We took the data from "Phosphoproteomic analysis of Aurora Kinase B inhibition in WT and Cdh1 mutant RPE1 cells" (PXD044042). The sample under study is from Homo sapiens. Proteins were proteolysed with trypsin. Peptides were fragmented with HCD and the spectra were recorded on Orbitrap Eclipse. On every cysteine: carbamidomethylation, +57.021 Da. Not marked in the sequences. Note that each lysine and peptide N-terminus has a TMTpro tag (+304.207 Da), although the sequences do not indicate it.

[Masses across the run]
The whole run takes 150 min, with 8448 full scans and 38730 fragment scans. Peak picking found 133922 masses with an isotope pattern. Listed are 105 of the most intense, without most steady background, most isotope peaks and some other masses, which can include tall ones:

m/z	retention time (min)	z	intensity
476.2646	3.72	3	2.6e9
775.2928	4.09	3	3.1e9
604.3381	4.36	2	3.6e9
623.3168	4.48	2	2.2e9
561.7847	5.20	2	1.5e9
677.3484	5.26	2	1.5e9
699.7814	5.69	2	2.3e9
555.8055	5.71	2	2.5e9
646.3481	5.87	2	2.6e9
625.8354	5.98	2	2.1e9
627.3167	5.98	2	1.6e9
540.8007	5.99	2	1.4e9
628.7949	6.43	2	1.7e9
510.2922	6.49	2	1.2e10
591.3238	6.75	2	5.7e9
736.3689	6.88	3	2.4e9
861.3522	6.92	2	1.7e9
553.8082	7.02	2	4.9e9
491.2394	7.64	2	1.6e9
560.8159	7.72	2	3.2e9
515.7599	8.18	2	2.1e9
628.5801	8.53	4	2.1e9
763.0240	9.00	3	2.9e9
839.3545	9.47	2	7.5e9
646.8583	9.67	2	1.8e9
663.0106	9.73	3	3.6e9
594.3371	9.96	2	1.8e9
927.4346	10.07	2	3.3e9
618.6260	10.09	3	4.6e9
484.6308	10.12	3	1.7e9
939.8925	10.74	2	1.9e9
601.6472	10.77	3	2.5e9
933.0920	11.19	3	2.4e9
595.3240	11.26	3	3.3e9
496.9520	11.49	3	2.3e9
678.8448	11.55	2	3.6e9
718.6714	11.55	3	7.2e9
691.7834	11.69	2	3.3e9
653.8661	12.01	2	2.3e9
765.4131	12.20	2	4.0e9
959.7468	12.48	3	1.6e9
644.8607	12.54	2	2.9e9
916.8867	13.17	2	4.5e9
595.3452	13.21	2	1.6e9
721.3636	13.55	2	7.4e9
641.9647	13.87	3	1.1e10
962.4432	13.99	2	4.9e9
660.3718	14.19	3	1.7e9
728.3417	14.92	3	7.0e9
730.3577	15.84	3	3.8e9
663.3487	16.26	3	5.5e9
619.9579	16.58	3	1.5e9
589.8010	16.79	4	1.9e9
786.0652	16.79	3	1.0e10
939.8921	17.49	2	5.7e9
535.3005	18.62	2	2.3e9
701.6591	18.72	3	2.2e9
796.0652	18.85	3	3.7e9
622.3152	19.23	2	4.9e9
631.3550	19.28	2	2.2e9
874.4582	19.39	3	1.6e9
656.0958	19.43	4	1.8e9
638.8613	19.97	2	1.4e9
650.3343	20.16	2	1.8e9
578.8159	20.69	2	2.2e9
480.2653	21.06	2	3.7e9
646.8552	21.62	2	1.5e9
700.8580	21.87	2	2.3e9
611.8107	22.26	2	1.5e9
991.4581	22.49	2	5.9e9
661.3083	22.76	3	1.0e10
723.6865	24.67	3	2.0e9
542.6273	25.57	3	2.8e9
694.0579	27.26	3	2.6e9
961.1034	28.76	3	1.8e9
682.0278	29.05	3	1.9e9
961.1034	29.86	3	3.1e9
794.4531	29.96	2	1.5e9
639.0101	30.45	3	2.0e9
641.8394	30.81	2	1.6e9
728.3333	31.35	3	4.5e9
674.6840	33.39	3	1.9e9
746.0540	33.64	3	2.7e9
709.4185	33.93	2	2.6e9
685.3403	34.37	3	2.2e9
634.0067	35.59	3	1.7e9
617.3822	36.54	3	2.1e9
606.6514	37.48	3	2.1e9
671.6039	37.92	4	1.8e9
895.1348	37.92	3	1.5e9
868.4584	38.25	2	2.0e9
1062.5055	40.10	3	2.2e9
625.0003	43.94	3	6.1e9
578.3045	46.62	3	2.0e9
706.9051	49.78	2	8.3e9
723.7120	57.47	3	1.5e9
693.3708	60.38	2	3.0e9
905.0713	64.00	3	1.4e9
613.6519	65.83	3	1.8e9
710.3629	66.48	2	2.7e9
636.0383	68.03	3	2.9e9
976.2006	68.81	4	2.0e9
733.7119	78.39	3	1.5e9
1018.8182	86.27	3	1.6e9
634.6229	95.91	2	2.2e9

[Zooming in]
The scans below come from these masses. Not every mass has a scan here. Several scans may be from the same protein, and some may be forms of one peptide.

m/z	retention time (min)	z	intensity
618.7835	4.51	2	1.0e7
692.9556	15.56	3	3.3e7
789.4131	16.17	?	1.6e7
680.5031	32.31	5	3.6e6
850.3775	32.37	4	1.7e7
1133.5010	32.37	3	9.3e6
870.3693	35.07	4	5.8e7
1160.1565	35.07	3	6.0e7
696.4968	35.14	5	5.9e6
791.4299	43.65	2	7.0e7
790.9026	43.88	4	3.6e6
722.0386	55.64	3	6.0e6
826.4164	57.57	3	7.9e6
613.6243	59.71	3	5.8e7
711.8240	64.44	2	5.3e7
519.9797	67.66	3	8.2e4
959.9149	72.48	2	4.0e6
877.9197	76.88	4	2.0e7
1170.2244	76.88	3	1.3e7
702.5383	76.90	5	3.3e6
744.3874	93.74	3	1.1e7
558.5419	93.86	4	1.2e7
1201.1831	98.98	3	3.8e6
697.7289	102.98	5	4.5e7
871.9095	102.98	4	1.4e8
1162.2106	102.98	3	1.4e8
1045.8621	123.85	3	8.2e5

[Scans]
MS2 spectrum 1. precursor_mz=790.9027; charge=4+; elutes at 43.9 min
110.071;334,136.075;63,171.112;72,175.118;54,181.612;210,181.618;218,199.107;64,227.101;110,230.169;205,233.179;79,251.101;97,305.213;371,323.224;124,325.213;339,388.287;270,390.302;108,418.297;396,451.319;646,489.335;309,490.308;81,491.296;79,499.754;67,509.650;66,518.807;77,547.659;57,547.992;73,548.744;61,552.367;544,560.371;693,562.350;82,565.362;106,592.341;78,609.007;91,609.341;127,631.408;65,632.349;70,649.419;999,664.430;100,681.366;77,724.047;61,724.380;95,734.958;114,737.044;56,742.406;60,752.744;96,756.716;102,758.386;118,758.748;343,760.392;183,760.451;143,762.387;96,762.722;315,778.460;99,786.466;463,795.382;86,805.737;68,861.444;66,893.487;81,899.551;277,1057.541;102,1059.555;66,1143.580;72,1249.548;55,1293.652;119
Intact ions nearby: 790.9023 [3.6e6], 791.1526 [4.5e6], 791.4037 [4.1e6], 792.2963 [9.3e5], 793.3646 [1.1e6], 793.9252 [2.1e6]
Ions assigned: y1 451.319, y2 552.367, y3 649.419, y3 2+ 325.213, y4 778.460, y5 893.487, b1 418.297, b2 489.335, b3 560.371, b5 786.466, b6 899.551, b7 2+ 518.807, b8 2+ 734.958, b8 3+ 490.308, b10 3+ 547.659, y3-H2O 631.408, y4-H2O 760.451, a1 390.302, internal-PT-CO 171.112, internal-PT 199.107, internal-PE 227.101, imm. H 110.071, intact tag 305.213, b10 3+ isotope 547.992
Top hit: IAAPELHKGDS(ph)DSEEDEPTK
Reliability: 55%
Runners-up: IAAPELHKGDSDS(ph)EEDEPTK [45%]
Protein: Proline-rich protein PRCC (PRCC, Q92733)

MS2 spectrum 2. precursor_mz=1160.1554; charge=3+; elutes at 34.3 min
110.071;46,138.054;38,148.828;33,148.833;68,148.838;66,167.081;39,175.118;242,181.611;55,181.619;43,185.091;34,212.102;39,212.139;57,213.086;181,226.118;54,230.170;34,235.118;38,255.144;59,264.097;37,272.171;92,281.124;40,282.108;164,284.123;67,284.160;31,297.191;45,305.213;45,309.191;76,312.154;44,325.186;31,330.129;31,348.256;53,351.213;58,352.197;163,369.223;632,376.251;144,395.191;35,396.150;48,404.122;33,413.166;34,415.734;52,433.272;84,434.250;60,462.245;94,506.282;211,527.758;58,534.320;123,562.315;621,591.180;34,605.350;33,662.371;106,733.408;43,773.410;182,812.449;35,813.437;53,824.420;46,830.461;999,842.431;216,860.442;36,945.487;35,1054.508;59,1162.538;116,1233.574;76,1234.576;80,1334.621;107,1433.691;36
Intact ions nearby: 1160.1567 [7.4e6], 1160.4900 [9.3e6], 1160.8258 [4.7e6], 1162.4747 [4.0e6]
Ions assigned: y1 175.118, y2 272.171, y3 369.223, y4 506.282, y5 605.350, y6 662.371, y7 733.408, y8 830.461, y8 2+ 415.734, y9 945.487, y11 1162.538, y12 1233.574, y13 1334.621, y14 1433.691, b1 376.251, b2 433.272, b3 562.315, b5 773.410, y2-NH3 255.144, y3-H2O 351.213, y3-NH3 352.197, y8-NH3 813.437, b6-H3PO4 842.431, b8-H3PO4 1054.508, a1 348.256, a3 534.320, internal-PD-CO 185.091, internal-PN 212.102, internal-PD 213.086, internal-PAG 226.118, internal-HP 235.118, internal-GEP 284.123, internal-PDV 312.154, internal-PAGV 325.186, internal-AEE 330.129, internal-AGCD 404.122, internal-PDAE 413.166, internal-PAGVH 462.245, internal-PNS(ph)PD 591.180, imm. H 110.071, intact tag 305.213, y12 isotope 1234.576
Top hit: AGEPNS(ph)PDAEEANS(ph)PDVTAGCDPAGVHPPR
Reliability: 99%
Protein: RNA cytosine C(5)-methyltransferase NSUN2 (NSUN2, Q08J23)

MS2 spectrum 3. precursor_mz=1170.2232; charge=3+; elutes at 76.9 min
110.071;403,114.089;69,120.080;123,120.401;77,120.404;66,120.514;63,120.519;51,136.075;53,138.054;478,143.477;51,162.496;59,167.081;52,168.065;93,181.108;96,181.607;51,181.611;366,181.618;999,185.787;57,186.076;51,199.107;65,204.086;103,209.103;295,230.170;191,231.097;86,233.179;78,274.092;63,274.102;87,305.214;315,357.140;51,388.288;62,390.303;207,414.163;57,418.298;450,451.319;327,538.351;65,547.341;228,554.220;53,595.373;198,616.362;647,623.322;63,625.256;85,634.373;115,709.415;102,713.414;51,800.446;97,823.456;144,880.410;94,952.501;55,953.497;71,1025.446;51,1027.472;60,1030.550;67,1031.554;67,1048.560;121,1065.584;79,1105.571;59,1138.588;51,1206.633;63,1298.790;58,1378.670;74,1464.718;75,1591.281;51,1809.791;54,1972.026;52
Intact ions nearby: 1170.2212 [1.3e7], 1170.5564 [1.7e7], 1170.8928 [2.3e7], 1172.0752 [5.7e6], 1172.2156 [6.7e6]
Ions assigned: y1 451.319, y2 538.351, y3 595.373, y4 709.415, y5 823.456, y6 952.501, y7 1065.584, b1 418.298, b2 547.341, y11-NH3 1464.718, b3-H3PO4 616.362, b4-H3PO4 713.414, b5-H3PO4 800.446, b5-H2O 880.410, b6-H2O 1027.472, b7-H3PO4 1048.560, b9-H3PO4 1206.633, b11-H3PO4 1378.670, a1 390.303, internal-AH-CO 181.108, internal-AH 209.103, internal-TE 231.097, internal-TGD 274.102, imm. H 110.071, imm. F 120.080, intact tag 305.214
Top hit: LES(ph)PSFTGTGDTEIAHATEDLENNGSK
Reliability: 80%
Runners-up: LESPS(ph)FTGTGDTEIAHATEDLENNGSK [10%]
Protein: RNA cytosine C(5)-methyltransferase NSUN2 (NSUN2, Q08J23)

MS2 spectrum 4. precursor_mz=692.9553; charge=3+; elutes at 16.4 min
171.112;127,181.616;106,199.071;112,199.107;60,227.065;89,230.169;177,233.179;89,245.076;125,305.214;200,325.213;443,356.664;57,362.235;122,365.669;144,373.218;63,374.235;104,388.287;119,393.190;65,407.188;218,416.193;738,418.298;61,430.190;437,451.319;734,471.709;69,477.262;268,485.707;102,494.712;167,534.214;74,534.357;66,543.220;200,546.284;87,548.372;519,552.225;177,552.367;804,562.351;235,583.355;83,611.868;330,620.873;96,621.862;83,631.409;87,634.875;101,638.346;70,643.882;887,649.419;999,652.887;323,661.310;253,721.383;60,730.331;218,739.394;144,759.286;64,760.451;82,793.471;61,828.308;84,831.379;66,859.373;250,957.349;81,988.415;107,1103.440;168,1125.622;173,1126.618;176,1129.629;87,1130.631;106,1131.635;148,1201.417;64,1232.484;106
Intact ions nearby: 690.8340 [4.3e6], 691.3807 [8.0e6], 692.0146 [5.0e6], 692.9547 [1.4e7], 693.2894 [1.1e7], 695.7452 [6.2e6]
Ions assigned: y1 451.319, y2 552.367, y3 649.419, y3 2+ 325.213, b1 362.235, b2 477.262, b4 759.286, y2-H2O 534.357, y3-H2O 631.409, y4-H2O 760.451, b3-H3PO4 546.284, b4-H3PO4 661.310, b5-H3PO4 828.308, b6-H3PO4 957.349, b8-H3PO4 1201.417, intact tag 305.214
Top hit: GDS(ph)DS(ph)EEDEPTK
Reliability: 99%
Protein: Proline-rich protein PRCC (PRCC, Q92733)

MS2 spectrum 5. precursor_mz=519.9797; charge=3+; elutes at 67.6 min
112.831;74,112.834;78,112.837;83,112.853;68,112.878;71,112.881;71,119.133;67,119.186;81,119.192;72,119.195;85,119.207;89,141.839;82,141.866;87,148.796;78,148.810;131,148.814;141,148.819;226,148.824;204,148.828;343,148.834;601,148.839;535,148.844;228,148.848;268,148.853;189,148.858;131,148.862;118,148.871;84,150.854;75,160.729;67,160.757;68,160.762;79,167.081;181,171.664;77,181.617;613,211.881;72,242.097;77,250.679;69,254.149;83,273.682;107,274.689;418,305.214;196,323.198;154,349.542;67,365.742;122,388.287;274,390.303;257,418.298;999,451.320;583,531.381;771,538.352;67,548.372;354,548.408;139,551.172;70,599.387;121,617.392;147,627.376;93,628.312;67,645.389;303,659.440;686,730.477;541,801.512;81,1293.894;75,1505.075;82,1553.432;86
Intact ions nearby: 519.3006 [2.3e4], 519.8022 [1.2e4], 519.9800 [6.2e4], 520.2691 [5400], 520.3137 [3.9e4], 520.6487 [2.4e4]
Ions assigned: y1 451.320, y2 548.372, y2 2+ 274.689, b1 418.298, b4 659.440, b5 730.477, y3-H3PO4 617.392, y4-H3PO4 2+ 365.742, y5-H3PO4 801.512, a1 390.303, intact tag 305.214
Top hit: LGALALS(ph)PK
Reliability: 99%
Protein: Cadherin-16 (CDH16, O75309)

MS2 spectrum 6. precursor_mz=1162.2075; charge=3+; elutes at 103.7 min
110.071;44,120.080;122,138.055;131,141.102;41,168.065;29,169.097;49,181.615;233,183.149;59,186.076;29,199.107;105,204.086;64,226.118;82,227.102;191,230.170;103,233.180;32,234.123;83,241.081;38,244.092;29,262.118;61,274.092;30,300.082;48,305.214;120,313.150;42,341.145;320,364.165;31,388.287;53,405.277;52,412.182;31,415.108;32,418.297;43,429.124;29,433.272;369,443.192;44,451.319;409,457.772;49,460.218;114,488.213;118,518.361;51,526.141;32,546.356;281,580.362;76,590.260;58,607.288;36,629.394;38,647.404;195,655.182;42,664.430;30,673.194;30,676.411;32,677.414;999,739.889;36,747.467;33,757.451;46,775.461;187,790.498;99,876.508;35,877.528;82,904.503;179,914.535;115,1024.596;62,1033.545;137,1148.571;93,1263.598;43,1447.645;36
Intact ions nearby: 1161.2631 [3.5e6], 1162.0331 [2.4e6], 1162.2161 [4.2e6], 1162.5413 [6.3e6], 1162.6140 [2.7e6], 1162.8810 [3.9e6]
Ions assigned: y1 451.319, y2 580.362, y3 677.414, y4 790.498, y5 877.528, y6 1024.596, b1 433.272, b2 546.356, b3 647.404, b4 775.461, b5 904.503, b6 1033.545, b7 1148.571, b8 1263.598, b3-H2O 629.394, b4-H2O 757.451, b10-H3PO4 1447.645, a1 405.277, a2 518.361, a4 747.467, a5 876.508, internal-AP-CO 141.102, internal-AP 169.097, internal-PE-CO 199.107, internal-PE 227.102, internal-NF-CO 234.123, internal-EN 244.092, internal-NF 262.118, internal-PEN 341.145, internal-APEN 412.182, internal-PENF 488.213, imm. F 120.080, intact tag 305.214
Top hit: QITQEEDDS(ph)DEEVAPENFFSLPEK
Reliability: 99%
Protein: Proline-rich protein PRCC (PRCC, Q92733)

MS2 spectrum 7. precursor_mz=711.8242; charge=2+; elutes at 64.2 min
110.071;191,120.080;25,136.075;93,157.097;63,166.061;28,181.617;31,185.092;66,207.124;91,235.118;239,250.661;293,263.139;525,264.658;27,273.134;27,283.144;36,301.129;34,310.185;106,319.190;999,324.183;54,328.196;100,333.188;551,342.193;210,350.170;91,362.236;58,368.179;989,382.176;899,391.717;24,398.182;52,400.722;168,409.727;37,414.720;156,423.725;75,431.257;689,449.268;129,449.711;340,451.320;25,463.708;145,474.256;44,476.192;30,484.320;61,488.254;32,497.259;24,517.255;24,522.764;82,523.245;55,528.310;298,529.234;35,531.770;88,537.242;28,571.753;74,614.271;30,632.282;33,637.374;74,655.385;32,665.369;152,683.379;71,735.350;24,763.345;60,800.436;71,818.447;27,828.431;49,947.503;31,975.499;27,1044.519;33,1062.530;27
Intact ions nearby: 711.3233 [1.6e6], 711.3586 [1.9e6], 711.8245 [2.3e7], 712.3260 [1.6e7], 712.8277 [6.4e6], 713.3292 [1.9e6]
Ions assigned: y2 263.139, y3 350.170, b1 362.236, b2 529.234, b4 763.345, b4 2+ 382.176, b5 2+ 463.708, b6 2+ 537.242, b2-H3PO4 431.257, b3-H3PO4 528.310, b4-H3PO4 665.369, b4-H3PO4 2+ 333.188, b5-H3PO4 828.431, b5-H3PO4 2+ 414.720, b6-H3PO4 975.499, b6-H3PO4 2+ 488.254, b7-H3PO4 1062.530, b7-H3PO4 2+ 531.770, b7-H2O 2+ 571.753, a4 735.350, internal-SP-CO 157.097, internal-SP 185.092, internal-PH-CO 207.124, internal-PH 235.118, internal-HY-CO 273.134, internal-HY 301.129, internal-PHY 398.182, internal-PHYFS 632.282, imm. H 110.071, imm. F 120.080, imm. Y 136.075
Top hit: GS(ph)PHYFSPF
Reliability: 99%
Protein: Serine/arginine-rich splicing factor 9 (SRSF9, Q13242)

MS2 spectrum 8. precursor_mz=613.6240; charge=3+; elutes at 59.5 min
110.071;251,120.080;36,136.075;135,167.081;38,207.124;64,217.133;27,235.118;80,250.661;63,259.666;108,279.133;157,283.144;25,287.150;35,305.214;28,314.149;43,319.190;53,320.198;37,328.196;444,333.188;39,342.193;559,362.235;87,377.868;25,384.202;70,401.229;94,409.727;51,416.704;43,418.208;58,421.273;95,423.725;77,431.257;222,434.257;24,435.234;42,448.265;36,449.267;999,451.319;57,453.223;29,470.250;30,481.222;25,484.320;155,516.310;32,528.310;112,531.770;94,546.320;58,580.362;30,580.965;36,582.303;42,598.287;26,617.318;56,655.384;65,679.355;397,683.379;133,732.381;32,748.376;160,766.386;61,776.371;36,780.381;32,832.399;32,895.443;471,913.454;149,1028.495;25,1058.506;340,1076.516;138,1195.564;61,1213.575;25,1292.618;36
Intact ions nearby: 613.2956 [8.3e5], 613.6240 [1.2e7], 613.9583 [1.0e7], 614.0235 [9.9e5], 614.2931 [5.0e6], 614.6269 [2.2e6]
Ions assigned: y2 279.133, y3 435.234, y4 582.303, y5 679.355, b1 362.235, b2 449.267, b3 546.320, b4 683.379, b4 2+ 342.193, b5 2+ 423.725, y3-NH3 418.208, y4-NH3 2+ 283.144, y6-H3PO4 748.376, y7-H3PO4 895.443, y8-H3PO4 1058.506, y9-H3PO4 1195.564, y9-H3PO4 2+ 598.287, y10-H3PO4 1292.618, b2-H2O 431.257, b3-H2O 528.310, b4-H2O 2+ 333.188, b7-H3PO4 2+ 531.770, a2 421.273, a4 655.384, precursor-H3PO4 3+ 580.965, internal-PH-CO 207.124, internal-PH 235.118, internal-PFR 401.229, imm. H 110.071, imm. F 120.080, imm. Y 136.075, intact tag 305.214
Top hit: GSPHYFS(ph)PFRPY
Reliability: 99%
Protein: Serine/arginine-rich splicing factor 9 (SRSF9, Q13242)

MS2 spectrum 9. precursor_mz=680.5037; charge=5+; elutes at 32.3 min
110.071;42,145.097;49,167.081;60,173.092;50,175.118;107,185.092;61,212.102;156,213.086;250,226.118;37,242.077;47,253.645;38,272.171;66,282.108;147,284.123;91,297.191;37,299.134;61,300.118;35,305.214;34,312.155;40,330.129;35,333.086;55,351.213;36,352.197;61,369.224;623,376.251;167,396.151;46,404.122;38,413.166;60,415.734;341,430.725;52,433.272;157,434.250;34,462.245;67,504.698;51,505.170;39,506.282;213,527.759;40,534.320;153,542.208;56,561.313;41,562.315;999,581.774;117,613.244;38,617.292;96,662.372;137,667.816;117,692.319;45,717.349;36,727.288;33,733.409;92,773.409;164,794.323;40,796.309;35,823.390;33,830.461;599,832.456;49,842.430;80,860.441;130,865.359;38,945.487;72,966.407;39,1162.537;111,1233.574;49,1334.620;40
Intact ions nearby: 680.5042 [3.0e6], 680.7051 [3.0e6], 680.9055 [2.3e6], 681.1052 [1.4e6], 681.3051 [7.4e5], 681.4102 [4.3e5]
Against scan 2, this peptide measures about 79.96 Da lighter. The peaks in common include scan 2's y6, y7, y8, y8 2+, y9, y11, y12 and y13.
Ions assigned: y1 175.118, y2 272.171, y3 369.224, y4 506.282, y4 2+ 253.645, y6 662.372, y7 733.409, y8 830.461, y8 2+ 415.734, y9 945.487, y11 1162.537, y11 2+ 581.774, y12 1233.574, y12 2+ 617.292, y13 1334.620, y13 2+ 667.816, y14 2+ 717.349, y16 2+ 823.390, b1 376.251, b2 433.272, b3 562.315, b5 773.409, b6 860.441, y3-H2O 351.213, y3-NH3 352.197, b6-H2O 842.430, a3 534.320, internal-TA-CO 145.097, internal-SP-H2O 167.081, internal-TA 173.092, internal-SP 185.092, internal-PN 212.102, internal-PD 213.086, internal-PAG 226.118, internal-SPD-H2O 282.108, internal-GEP 284.123, internal-PNS 299.134, internal-SPD 300.118, internal-PDV 312.155, internal-AEE 330.129, internal-GCD 333.086, internal-AGCD 404.122, internal-PDAE 413.166, internal-PAGVH 462.245, internal-PDAEE 542.208, internal-PDAEEA 613.244, imm. H 110.071, intact tag 305.214
Top hit: AGEPNSPDAEEANS(ph)PDVTAGCDPAGVHPPR
Reliability: 85%
Runners-up: AGEPNS(ph)PDAEEANSPDVTAGCDPAGVHPPR [15%]
Protein: RNA cytosine C(5)-methyltransferase NSUN2 (NSUN2, Q08J23)

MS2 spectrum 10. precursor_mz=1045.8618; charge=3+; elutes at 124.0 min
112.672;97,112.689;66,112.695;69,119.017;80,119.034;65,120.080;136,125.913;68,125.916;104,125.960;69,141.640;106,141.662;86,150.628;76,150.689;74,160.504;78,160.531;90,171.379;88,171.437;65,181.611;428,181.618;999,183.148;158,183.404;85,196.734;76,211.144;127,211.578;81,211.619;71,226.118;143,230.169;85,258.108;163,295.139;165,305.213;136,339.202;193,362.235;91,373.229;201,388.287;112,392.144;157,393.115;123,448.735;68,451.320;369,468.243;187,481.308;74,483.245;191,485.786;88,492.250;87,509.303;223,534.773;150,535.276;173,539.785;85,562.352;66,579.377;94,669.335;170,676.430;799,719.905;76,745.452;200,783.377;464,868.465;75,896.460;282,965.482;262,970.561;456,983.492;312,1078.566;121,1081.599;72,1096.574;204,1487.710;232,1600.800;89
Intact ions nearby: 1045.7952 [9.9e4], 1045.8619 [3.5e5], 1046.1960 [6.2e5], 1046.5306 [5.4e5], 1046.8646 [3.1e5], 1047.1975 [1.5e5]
Ions assigned: y1 451.320, y2 579.377, y3 676.430, y6 2+ 534.773, b1 362.235, b2 509.303, b3 669.335, b4 783.377, b5 896.460, b6 983.492, b7 1096.574, b10 1487.710, b11 1600.800, y2-NH3 562.352, y4-H3PO4 745.452, y4-H3PO4 2+ 373.229, y6-H3PO4 970.561, y6-H3PO4 2+ 485.786, b6-H2O 965.482, b7-H2O 1078.566, a2 481.308, a5 868.465, internal-LP-CO 183.148, internal-LP 211.144, internal-PQ 226.118, internal-QE 258.108, internal-PLQ 339.202, internal-FED 392.144, internal-PQS(ph) 393.115, internal-PLQE 468.243, imm. F 120.080, intact tag 305.213, y6 2+ isotope 535.276
Top hit: GFCNISLFEDLPLQEPQS(ph)PQK
Reliability: 99%
Protein: Zinc finger protein PLAGL1 (PLAGL1, Q9UM63)

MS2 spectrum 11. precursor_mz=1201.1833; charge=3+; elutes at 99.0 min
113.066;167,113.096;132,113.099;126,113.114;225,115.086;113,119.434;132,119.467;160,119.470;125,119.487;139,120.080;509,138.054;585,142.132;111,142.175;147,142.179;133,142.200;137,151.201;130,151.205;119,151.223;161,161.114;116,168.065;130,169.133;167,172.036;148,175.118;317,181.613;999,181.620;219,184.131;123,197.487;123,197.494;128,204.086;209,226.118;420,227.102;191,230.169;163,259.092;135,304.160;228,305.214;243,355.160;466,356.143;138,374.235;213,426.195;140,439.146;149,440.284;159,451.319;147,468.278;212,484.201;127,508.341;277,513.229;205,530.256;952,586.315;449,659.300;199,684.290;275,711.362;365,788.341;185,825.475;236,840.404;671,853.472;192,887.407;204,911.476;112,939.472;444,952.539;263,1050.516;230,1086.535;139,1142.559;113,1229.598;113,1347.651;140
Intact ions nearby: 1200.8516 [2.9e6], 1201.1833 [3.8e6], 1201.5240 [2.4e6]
Ions assigned: no assignments
Top hit: no confident match

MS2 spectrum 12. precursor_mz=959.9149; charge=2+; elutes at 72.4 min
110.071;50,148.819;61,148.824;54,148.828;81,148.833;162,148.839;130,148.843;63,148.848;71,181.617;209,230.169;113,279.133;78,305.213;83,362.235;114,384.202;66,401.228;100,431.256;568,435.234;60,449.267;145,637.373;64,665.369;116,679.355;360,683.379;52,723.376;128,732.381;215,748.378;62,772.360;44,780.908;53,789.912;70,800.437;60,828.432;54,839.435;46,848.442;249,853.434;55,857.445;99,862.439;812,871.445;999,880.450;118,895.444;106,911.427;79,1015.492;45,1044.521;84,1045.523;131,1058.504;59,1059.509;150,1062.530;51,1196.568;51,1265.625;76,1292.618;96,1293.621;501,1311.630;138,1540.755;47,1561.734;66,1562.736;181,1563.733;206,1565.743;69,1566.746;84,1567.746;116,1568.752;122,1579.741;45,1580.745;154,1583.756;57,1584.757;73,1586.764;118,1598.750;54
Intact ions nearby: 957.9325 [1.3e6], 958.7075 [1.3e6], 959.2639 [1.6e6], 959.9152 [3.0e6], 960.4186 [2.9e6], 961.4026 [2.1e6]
Compared with scan 8, the neutral mass is about 79.97 Da heavier. Recurring here: that scan's b1, y2, y3 and y5.
Ions assigned: y2 279.133, y3 435.234, y5 679.355, b1 362.235, y6-H3PO4 748.378, y7-H3PO4 895.444, y8-H3PO4 1058.504, y10-H3PO4 1292.618, b2-H3PO4 431.256, b4-H3PO4 665.369, b5-H3PO4 828.432, imm. H 110.071, intact tag 305.213
Top hit: GS(ph)PHYFS(ph)PFRPY
Reliability: 99%
Protein: Serine/arginine-rich splicing factor 9 (SRSF9, Q13242)

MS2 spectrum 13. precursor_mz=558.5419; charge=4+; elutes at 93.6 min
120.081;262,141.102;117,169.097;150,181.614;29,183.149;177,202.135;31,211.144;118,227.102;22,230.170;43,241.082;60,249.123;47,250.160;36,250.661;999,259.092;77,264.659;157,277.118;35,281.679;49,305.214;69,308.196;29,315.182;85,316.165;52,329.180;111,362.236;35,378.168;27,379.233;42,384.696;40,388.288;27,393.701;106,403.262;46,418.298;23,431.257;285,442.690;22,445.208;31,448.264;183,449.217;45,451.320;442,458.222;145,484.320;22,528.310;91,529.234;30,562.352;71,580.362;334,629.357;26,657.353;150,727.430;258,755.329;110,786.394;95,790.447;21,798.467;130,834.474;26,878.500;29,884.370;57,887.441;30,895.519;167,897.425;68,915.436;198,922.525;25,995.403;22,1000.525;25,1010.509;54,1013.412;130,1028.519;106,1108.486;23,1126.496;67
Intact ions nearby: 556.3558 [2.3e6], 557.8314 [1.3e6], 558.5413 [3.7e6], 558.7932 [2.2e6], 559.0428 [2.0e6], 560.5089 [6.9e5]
Ions assigned: y1 451.320, y2 580.362, y3 727.430, y4 798.467, y5 895.519, y5 2+ 448.264, b1 362.236, b2 529.234, b4 755.329, b5 884.370, b6 1013.412, b7 1126.496, y2-H2O 562.352, y2-H2O 2+ 281.679, y5-NH3 878.500, b2-H3PO4 431.257, b3-H3PO4 528.310, b4-H3PO4 657.353, b5-H3PO4 786.394, b6-H3PO4 915.436, b6-H2O 995.403, b7-H3PO4 1028.519, b7-H2O 1108.486, internal-PA-CO 141.102, internal-PA 169.097, internal-LP-CO 183.149, internal-LP 211.144, internal-PE 227.102, internal-EE-H2O 241.082, internal-FE-CO 249.123, internal-EE 259.092, internal-FE 277.118, internal-PLP 308.196, internal-PAF 316.165, internal-PLPA 379.233, internal-PAFE 445.208, imm. F 120.081, intact tag 305.214
Top hit: GS(ph)PEEELPLPAFEK
Reliability: 99%
Protein: Tight junction-associated protein 1 (TJAP1, Q5JTD0)

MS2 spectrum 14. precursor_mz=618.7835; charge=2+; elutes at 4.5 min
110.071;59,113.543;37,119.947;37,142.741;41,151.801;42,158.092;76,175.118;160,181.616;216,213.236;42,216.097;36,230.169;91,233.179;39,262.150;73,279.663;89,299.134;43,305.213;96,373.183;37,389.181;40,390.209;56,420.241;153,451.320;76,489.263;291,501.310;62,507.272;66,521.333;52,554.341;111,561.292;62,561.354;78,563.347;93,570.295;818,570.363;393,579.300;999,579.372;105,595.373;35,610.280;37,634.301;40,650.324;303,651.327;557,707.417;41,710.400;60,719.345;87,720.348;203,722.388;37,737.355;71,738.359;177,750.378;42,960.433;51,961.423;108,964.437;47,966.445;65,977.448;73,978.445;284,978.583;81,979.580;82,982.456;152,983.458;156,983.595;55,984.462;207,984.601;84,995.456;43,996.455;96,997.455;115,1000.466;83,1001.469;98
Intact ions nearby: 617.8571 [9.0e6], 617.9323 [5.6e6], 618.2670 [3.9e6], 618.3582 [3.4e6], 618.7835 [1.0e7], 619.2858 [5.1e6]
Ions assigned: y1 175.118, y2 262.150, y3 390.209, y5 650.324, b1 420.241, y1-NH3 158.092, y3-NH3 373.183, y6-H3PO4 719.345, b2-H3PO4 489.263, intact tag 305.213
Top hit: DS(ph)PYQSR
Reliability: 99%
Protein: Serine/arginine-rich splicing factor 9 (SRSF9, Q13242)

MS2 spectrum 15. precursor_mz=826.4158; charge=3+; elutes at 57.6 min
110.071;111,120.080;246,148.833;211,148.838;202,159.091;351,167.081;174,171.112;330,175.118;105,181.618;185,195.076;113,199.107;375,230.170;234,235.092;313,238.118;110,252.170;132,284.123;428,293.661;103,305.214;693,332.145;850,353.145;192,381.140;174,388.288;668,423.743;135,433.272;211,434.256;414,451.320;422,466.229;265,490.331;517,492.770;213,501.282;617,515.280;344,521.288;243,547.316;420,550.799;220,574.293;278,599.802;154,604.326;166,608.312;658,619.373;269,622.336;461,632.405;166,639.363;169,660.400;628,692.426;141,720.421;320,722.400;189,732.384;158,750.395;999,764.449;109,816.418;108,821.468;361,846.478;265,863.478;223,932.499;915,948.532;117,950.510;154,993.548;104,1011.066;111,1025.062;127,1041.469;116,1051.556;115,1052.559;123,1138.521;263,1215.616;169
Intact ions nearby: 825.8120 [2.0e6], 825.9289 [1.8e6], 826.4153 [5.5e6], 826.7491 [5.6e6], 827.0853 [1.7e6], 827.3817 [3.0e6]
Ions assigned: y2 235.092, y3 332.145, y4 764.449, y5 821.468, y6 950.510, y7 1051.556, b1 434.256, b2 521.288, b3 622.336, b4 750.395, b5 863.478, b3-H2O 604.326, b4-H2O 732.384, b6-H3PO4 932.499, b9-H3PO4 1215.616, a4 722.400, internal-PAD 284.123, internal-EGK 619.373, internal-TEGK 720.421, intact tag 305.214, y7 isotope 1052.559
Top hit: ESTQLS(ph)PADLTEGKPTD
Reliability: 99%
Protein: RNA cytosine C(5)-methyltransferase NSUN2 (NSUN2, Q08J23)

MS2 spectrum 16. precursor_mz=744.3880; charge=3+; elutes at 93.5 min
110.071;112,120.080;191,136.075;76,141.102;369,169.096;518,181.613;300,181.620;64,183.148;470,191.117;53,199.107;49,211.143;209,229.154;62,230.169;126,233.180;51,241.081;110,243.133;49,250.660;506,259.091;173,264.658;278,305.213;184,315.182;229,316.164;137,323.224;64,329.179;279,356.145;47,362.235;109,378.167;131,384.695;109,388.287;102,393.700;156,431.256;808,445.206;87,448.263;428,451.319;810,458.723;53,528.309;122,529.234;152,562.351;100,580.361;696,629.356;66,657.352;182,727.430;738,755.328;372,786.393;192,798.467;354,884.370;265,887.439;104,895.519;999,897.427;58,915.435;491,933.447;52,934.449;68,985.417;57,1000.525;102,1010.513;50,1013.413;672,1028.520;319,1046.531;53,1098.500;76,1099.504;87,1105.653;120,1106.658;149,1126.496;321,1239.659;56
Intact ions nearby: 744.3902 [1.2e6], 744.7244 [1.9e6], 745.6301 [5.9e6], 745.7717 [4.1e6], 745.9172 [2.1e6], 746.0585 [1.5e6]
Same neutral mass as scan 13, in a different charge state and at about the same time. Recurring here: that scan's b6, b7, y1, y2, y3, y4, y5 and y5 2+.
Ions assigned: y1 451.319, y2 580.361, y3 727.430, y4 798.467, y5 895.519, y5 2+ 448.263, y7 1105.653, b1 362.235, b2 529.234, b4 755.328, b5 884.370, b6 1013.413, b7 1126.496, y2-H2O 562.351, b2-H3PO4 431.256, b3-H3PO4 528.309, b4-H3PO4 657.352, b5-H3PO4 786.393, b6-H3PO4 915.435, b7-H3PO4 1028.520, a6 985.417, a7 1098.500, internal-PA-CO 141.102, internal-PA 169.096, internal-LP-CO 183.148, internal-LP 211.143, internal-EE-H2O 241.081, internal-EL 243.133, internal-EE 259.091, internal-PAF 316.164, internal-PEE 356.145, internal-PAFE 445.206, imm. F 120.080, intact tag 305.213, a7 isotope 1099.504, y7 isotope 1106.658
Top hit: GS(ph)PEEELPLPAFEK
Reliability: 99%
Protein: Tight junction-associated protein 1 (TJAP1, Q5JTD0)

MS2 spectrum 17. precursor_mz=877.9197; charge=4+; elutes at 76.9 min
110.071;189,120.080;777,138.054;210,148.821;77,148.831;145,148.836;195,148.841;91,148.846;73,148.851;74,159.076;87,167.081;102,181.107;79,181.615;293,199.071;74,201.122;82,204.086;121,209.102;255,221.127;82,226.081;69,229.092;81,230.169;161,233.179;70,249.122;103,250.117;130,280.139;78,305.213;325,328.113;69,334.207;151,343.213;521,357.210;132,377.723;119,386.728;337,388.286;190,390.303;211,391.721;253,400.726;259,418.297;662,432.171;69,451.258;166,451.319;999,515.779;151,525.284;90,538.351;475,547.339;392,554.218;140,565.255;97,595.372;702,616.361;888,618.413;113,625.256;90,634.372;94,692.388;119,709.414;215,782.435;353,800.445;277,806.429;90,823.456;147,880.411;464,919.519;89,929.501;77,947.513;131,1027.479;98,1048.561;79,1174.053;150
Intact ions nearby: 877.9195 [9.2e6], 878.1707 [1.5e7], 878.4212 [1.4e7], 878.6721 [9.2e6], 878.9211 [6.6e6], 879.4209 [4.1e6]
Ions assigned: y1 451.319, y2 538.351, y3 595.372, y4 709.414, y5 823.456, b1 418.297, b2 547.339, y4-NH3 692.388, y5-NH3 806.429, b3-H3PO4 616.361, b5-H3PO4 800.445, b5-H2O 880.411, b6-H3PO4 947.513, b6-H2O 1027.479, b7-H3PO4 1048.561, a1 390.303, internal-TG 159.076, internal-AH-CO 181.107, internal-AH 209.102, internal-FT-CO 221.127, internal-NN 229.092, internal-FT 249.122, internal-AHA 280.139, imm. H 110.071, imm. F 120.080, intact tag 305.213
Top hit: LES(ph)PSFTGTGDTEIAHATEDLENNGSK
Reliability: 85%
Runners-up: anything else [15%]
Protein: RNA cytosine C(5)-methyltransferase NSUN2 (NSUN2, Q08J23)

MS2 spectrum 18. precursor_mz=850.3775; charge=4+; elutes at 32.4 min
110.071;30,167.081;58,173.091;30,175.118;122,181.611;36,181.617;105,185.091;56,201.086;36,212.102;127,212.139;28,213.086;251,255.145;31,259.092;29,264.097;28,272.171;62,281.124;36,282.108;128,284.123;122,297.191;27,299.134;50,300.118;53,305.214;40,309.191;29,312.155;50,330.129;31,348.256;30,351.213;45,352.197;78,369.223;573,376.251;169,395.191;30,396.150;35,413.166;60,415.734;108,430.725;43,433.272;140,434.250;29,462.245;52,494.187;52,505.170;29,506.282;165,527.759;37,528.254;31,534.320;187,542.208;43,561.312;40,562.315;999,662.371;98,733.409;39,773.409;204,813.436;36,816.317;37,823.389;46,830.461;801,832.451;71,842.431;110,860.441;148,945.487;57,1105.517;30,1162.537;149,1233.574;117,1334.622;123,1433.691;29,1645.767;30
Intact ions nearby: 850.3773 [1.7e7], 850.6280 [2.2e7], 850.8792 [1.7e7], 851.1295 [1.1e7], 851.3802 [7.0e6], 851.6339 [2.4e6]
The same neutral mass as scan 9, at another charge and at about the same time. Recurring here: that scan's y7, y8, y8 2+, y9, y11, y12, y13 and y16 2+.
Ions assigned: y1 175.118, y2 272.171, y3 369.223, y4 506.282, y6 662.371, y7 733.409, y8 830.461, y8 2+ 415.734, y9 945.487, y10 1105.517, y11 1162.537, y12 1233.574, y13 1334.622, y14 1433.691, y16 1645.767, y16 2+ 823.389, b1 376.251, b2 433.272, b3 562.315, b5 773.409, b6 860.441, y2-NH3 255.145, y3-H2O 351.213, y3-NH3 352.197, y8-NH3 813.436, b6-H2O 842.431, a1 348.256, a3 534.320, a6 832.451, internal-SP-H2O 167.081, internal-TA 173.091, internal-SP 185.091, internal-AE 201.086, internal-PN 212.102, internal-PD 213.086, internal-EE 259.092, internal-PNS-H2O 281.124, internal-SPD-H2O 282.108, internal-GEP 284.123, internal-PNS 299.134, internal-SPD 300.118, internal-PDV 312.155, internal-AEE 330.129, internal-PDAE 413.166, internal-PAGVH 462.245, internal-PDAEE 542.208, imm. H 110.071, intact tag 305.214
Top hit: AGEPNSPDAEEANS(ph)PDVTAGCDPAGVHPPR
Reliability: 95%
Protein: RNA cytosine C(5)-methyltransferase NSUN2 (NSUN2, Q08J23)

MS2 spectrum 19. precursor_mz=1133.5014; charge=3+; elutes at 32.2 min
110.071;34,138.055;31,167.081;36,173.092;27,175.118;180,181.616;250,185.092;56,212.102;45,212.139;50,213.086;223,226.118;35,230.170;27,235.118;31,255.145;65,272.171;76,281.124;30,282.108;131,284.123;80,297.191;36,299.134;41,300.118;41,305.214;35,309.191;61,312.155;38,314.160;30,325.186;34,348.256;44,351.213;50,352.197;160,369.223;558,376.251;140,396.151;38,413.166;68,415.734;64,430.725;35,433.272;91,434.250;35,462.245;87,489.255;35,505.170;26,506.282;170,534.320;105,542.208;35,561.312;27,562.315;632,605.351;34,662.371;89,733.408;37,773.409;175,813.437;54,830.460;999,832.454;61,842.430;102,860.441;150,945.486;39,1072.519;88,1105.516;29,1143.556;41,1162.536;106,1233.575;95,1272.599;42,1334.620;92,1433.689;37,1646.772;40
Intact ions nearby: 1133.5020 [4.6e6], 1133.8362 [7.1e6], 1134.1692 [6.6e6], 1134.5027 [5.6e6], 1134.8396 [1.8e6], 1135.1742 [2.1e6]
Same neutral mass as scan 9, in a different charge state and at about the same time. Shared peaks include that scan's y6, y7, y8, y8 2+, y9, y11, y12 and y13.
Ions assigned: y1 175.118, y2 272.171, y3 369.223, y4 506.282, y5 605.351, y6 662.371, y7 733.408, y8 830.460, y8 2+ 415.734, y9 945.486, y10 1105.516, y11 1162.536, y12 1233.575, y13 1334.620, y14 1433.689, b1 376.251, b2 433.272, b3 562.315, b5 773.409, b6 860.441, b8 1072.519, b9 1143.556, b10 1272.599, y2-NH3 255.145, y3-H2O 351.213, y3-NH3 352.197, y4-NH3 489.255, y8-NH3 813.437, b6-H2O 842.430, a1 348.256, a3 534.320, internal-SP-H2O 167.081, internal-TA 173.092, internal-SP 185.092, internal-PN 212.102, internal-PD 213.086, internal-PAG 226.118, internal-HP 235.118, internal-PNS-H2O 281.124, internal-SPD-H2O 282.108, internal-GEP 284.123, internal-PNS 299.134, internal-SPD 300.118, internal-PDV 312.155, internal-PAGV 325.186, internal-PDAE 413.166, internal-PAGVH 462.245, internal-PDAEE 542.208, imm. H 110.071, intact tag 305.214
Top hit: AGEPNSPDAEEANS(ph)PDVTAGCDPAGVHPPR
Reliability: 99%
Protein: RNA cytosine C(5)-methyltransferase NSUN2 (NSUN2, Q08J23)

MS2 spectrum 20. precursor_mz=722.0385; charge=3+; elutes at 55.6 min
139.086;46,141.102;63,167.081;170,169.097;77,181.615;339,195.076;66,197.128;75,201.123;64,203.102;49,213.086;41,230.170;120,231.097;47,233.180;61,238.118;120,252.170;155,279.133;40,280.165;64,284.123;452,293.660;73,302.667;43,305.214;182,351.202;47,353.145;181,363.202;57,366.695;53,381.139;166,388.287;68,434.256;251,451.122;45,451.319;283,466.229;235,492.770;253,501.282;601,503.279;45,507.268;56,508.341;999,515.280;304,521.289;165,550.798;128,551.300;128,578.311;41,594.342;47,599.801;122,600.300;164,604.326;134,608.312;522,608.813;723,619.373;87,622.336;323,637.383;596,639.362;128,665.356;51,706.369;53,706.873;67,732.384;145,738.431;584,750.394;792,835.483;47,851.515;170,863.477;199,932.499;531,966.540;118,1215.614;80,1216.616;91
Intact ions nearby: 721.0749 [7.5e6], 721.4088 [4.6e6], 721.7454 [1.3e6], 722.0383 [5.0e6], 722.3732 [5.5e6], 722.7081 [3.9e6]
Relative to scan 15, this peptide measures about 313.13 Da lighter. Recurring here: scan 15's b1, b2, b3, b4 and b5. Moved by the same mass: scan 15's y4 to 451.319 (y1 here), y5 to 508.341 (y2 here), y6 to 637.383 (y3 here), y7 to 738.431 (y4 here).
Ions assigned: y1 451.319, y2 508.341, y3 637.383, y4 738.431, y5 851.515, y6 966.540, b1 434.256, b2 521.289, b3 622.336, b4 750.394, b5 863.477, y3-H2O 619.373, b2-H2O 503.279, b3-H2O 604.326, b4-H2O 732.384, b6-H3PO4 932.499, b9-H3PO4 1215.614, a3 594.342, a5 835.483, internal-PA-CO 141.102, internal-PA 169.097, internal-TE-CO 203.102, internal-TE-H2O 213.086, internal-TE 231.097, internal-PAD 284.123, internal-S(ph)PAD 451.122, intact tag 305.214, b9-H3PO4 isotope 1216.616
Top hit: ESTQLS(ph)PADLTEGK
Reliability: 99%
Protein: RNA cytosine C(5)-methyltransferase NSUN2 (NSUN2, Q08J23)

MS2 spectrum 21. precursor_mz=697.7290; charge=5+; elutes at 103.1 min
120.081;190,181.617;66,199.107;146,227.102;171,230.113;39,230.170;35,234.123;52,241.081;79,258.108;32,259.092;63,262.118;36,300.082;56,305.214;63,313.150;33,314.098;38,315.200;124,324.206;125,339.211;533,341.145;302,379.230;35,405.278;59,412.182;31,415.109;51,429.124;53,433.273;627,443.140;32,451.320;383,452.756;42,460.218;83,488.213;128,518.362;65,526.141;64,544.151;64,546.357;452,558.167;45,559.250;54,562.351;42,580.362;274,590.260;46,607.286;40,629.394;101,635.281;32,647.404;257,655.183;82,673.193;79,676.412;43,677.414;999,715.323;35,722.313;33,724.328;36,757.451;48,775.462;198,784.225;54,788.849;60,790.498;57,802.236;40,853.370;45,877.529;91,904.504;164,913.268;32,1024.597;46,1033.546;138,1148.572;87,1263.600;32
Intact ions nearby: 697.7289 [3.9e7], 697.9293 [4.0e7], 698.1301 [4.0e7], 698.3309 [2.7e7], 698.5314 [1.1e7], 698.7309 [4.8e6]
Same neutral mass as scan 6, in a different charge state. The peaks in common include scan 6's b7, b8, y1, y2, y3, y4, y5 and y6.
Ions assigned: y1 451.320, y2 580.362, y3 677.414, y3 2+ 339.211, y4 790.498, y5 877.529, y6 1024.597, b1 433.273, b2 546.357, b3 647.404, b4 775.462, b5 904.504, b6 1033.546, b7 1148.572, b8 1263.600, y2-H2O 562.351, b3-H2O 629.394, b4-H2O 757.451, a1 405.278, a2 518.362, internal-PE-CO 199.107, internal-PE 227.102, internal-TQ 230.113, internal-NF-CO 234.123, internal-EE-H2O 241.081, internal-QE 258.108, internal-EE 259.092, internal-NF 262.118, internal-PEN 341.145, internal-APEN 412.182, internal-PENF 488.213, internal-PENFF 635.281, internal-PENFFS 722.313, imm. F 120.081, intact tag 305.214
Top hit: QITQEEDDS(ph)DEEVAPENFFSLPEK
Reliability: 99%
Protein: Proline-rich protein PRCC (PRCC, Q92733)

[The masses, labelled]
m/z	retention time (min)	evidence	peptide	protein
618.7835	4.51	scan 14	DS(ph)PYQSR	SRSF9
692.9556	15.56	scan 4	GDS(ph)DS(ph)EEDEPTK	PRCC
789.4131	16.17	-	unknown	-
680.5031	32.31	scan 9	AGEPNSPDAEEANS(ph)PDVTAGCDPAGVHPPR (site uncertain)	NSUN2
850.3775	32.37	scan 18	AGEPNSPDAEEANS(ph)PDVTAGCDPAGVHPPR	NSUN2
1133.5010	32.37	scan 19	AGEPNSPDAEEANS(ph)PDVTAGCDPAGVHPPR	NSUN2
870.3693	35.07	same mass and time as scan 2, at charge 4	AGEPNS(ph)PDAEEANS(ph)PDVTAGCDPAGVHPPR	NSUN2
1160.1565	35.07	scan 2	AGEPNS(ph)PDAEEANS(ph)PDVTAGCDPAGVHPPR	NSUN2
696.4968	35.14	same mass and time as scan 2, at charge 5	AGEPNS(ph)PDAEEANS(ph)PDVTAGCDPAGVHPPR	NSUN2
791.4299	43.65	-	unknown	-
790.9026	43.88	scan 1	IAAPELHKGDS(ph)DSEEDEPTK (site uncertain)	PRCC
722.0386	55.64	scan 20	ESTQLS(ph)PADLTEGK	NSUN2
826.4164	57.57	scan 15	ESTQLS(ph)PADLTEGKPTD	NSUN2
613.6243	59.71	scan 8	GSPHYFS(ph)PFRPY	SRSF9
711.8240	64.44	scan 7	GS(ph)PHYFSPF	SRSF9
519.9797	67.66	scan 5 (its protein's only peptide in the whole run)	LGALALS(ph)PK	CDH16 (rests on one peptide)
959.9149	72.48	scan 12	GS(ph)PHYFS(ph)PFRPY	SRSF9
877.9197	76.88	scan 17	LES(ph)PSFTGTGDTEIAHATEDLENNGSK	NSUN2
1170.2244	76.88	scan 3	LES(ph)PSFTGTGDTEIAHATEDLENNGSK (site uncertain)	NSUN2
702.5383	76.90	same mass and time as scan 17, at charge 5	LES(ph)PSFTGTGDTEIAHATEDLENNGSK	NSUN2
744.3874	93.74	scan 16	GS(ph)PEEELPLPAFEK	TJAP1
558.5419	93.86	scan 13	GS(ph)PEEELPLPAFEK	TJAP1
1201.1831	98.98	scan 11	unknown	-
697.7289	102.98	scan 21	QITQEEDDS(ph)DEEVAPENFFSLPEK	PRCC
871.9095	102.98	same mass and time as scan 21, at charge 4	QITQEEDDS(ph)DEEVAPENFFSLPEK	PRCC
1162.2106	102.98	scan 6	QITQEEDDS(ph)DEEVAPENFFSLPEK	PRCC
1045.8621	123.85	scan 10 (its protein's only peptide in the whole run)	GFCNISLFEDLPLQEPQS(ph)PQK	PLAGL1 (rests on one peptide)

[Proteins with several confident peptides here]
- Scans 1, 4, 6 and 21: 3 peptides of Proline-rich protein PRCC (PRCC, Q92733). These scans cover residues 147-166 and 259-282 of its 491 residues.
- Scans 2, 3, 9, 15, 17, 18, 19 and 20: 4 peptides of RNA cytosine C(5)-methyltransferase NSUN2 (NSUN2, Q08J23). These scans cover residues 451-467, 471-497 and 738-767 of its 767 residues.
- Scans 7, 8, 12 and 14: 3 peptides of Serine/arginine-rich splicing factor 9 (SRSF9, Q13242). These scans cover residues 203-221 of its 221 residues.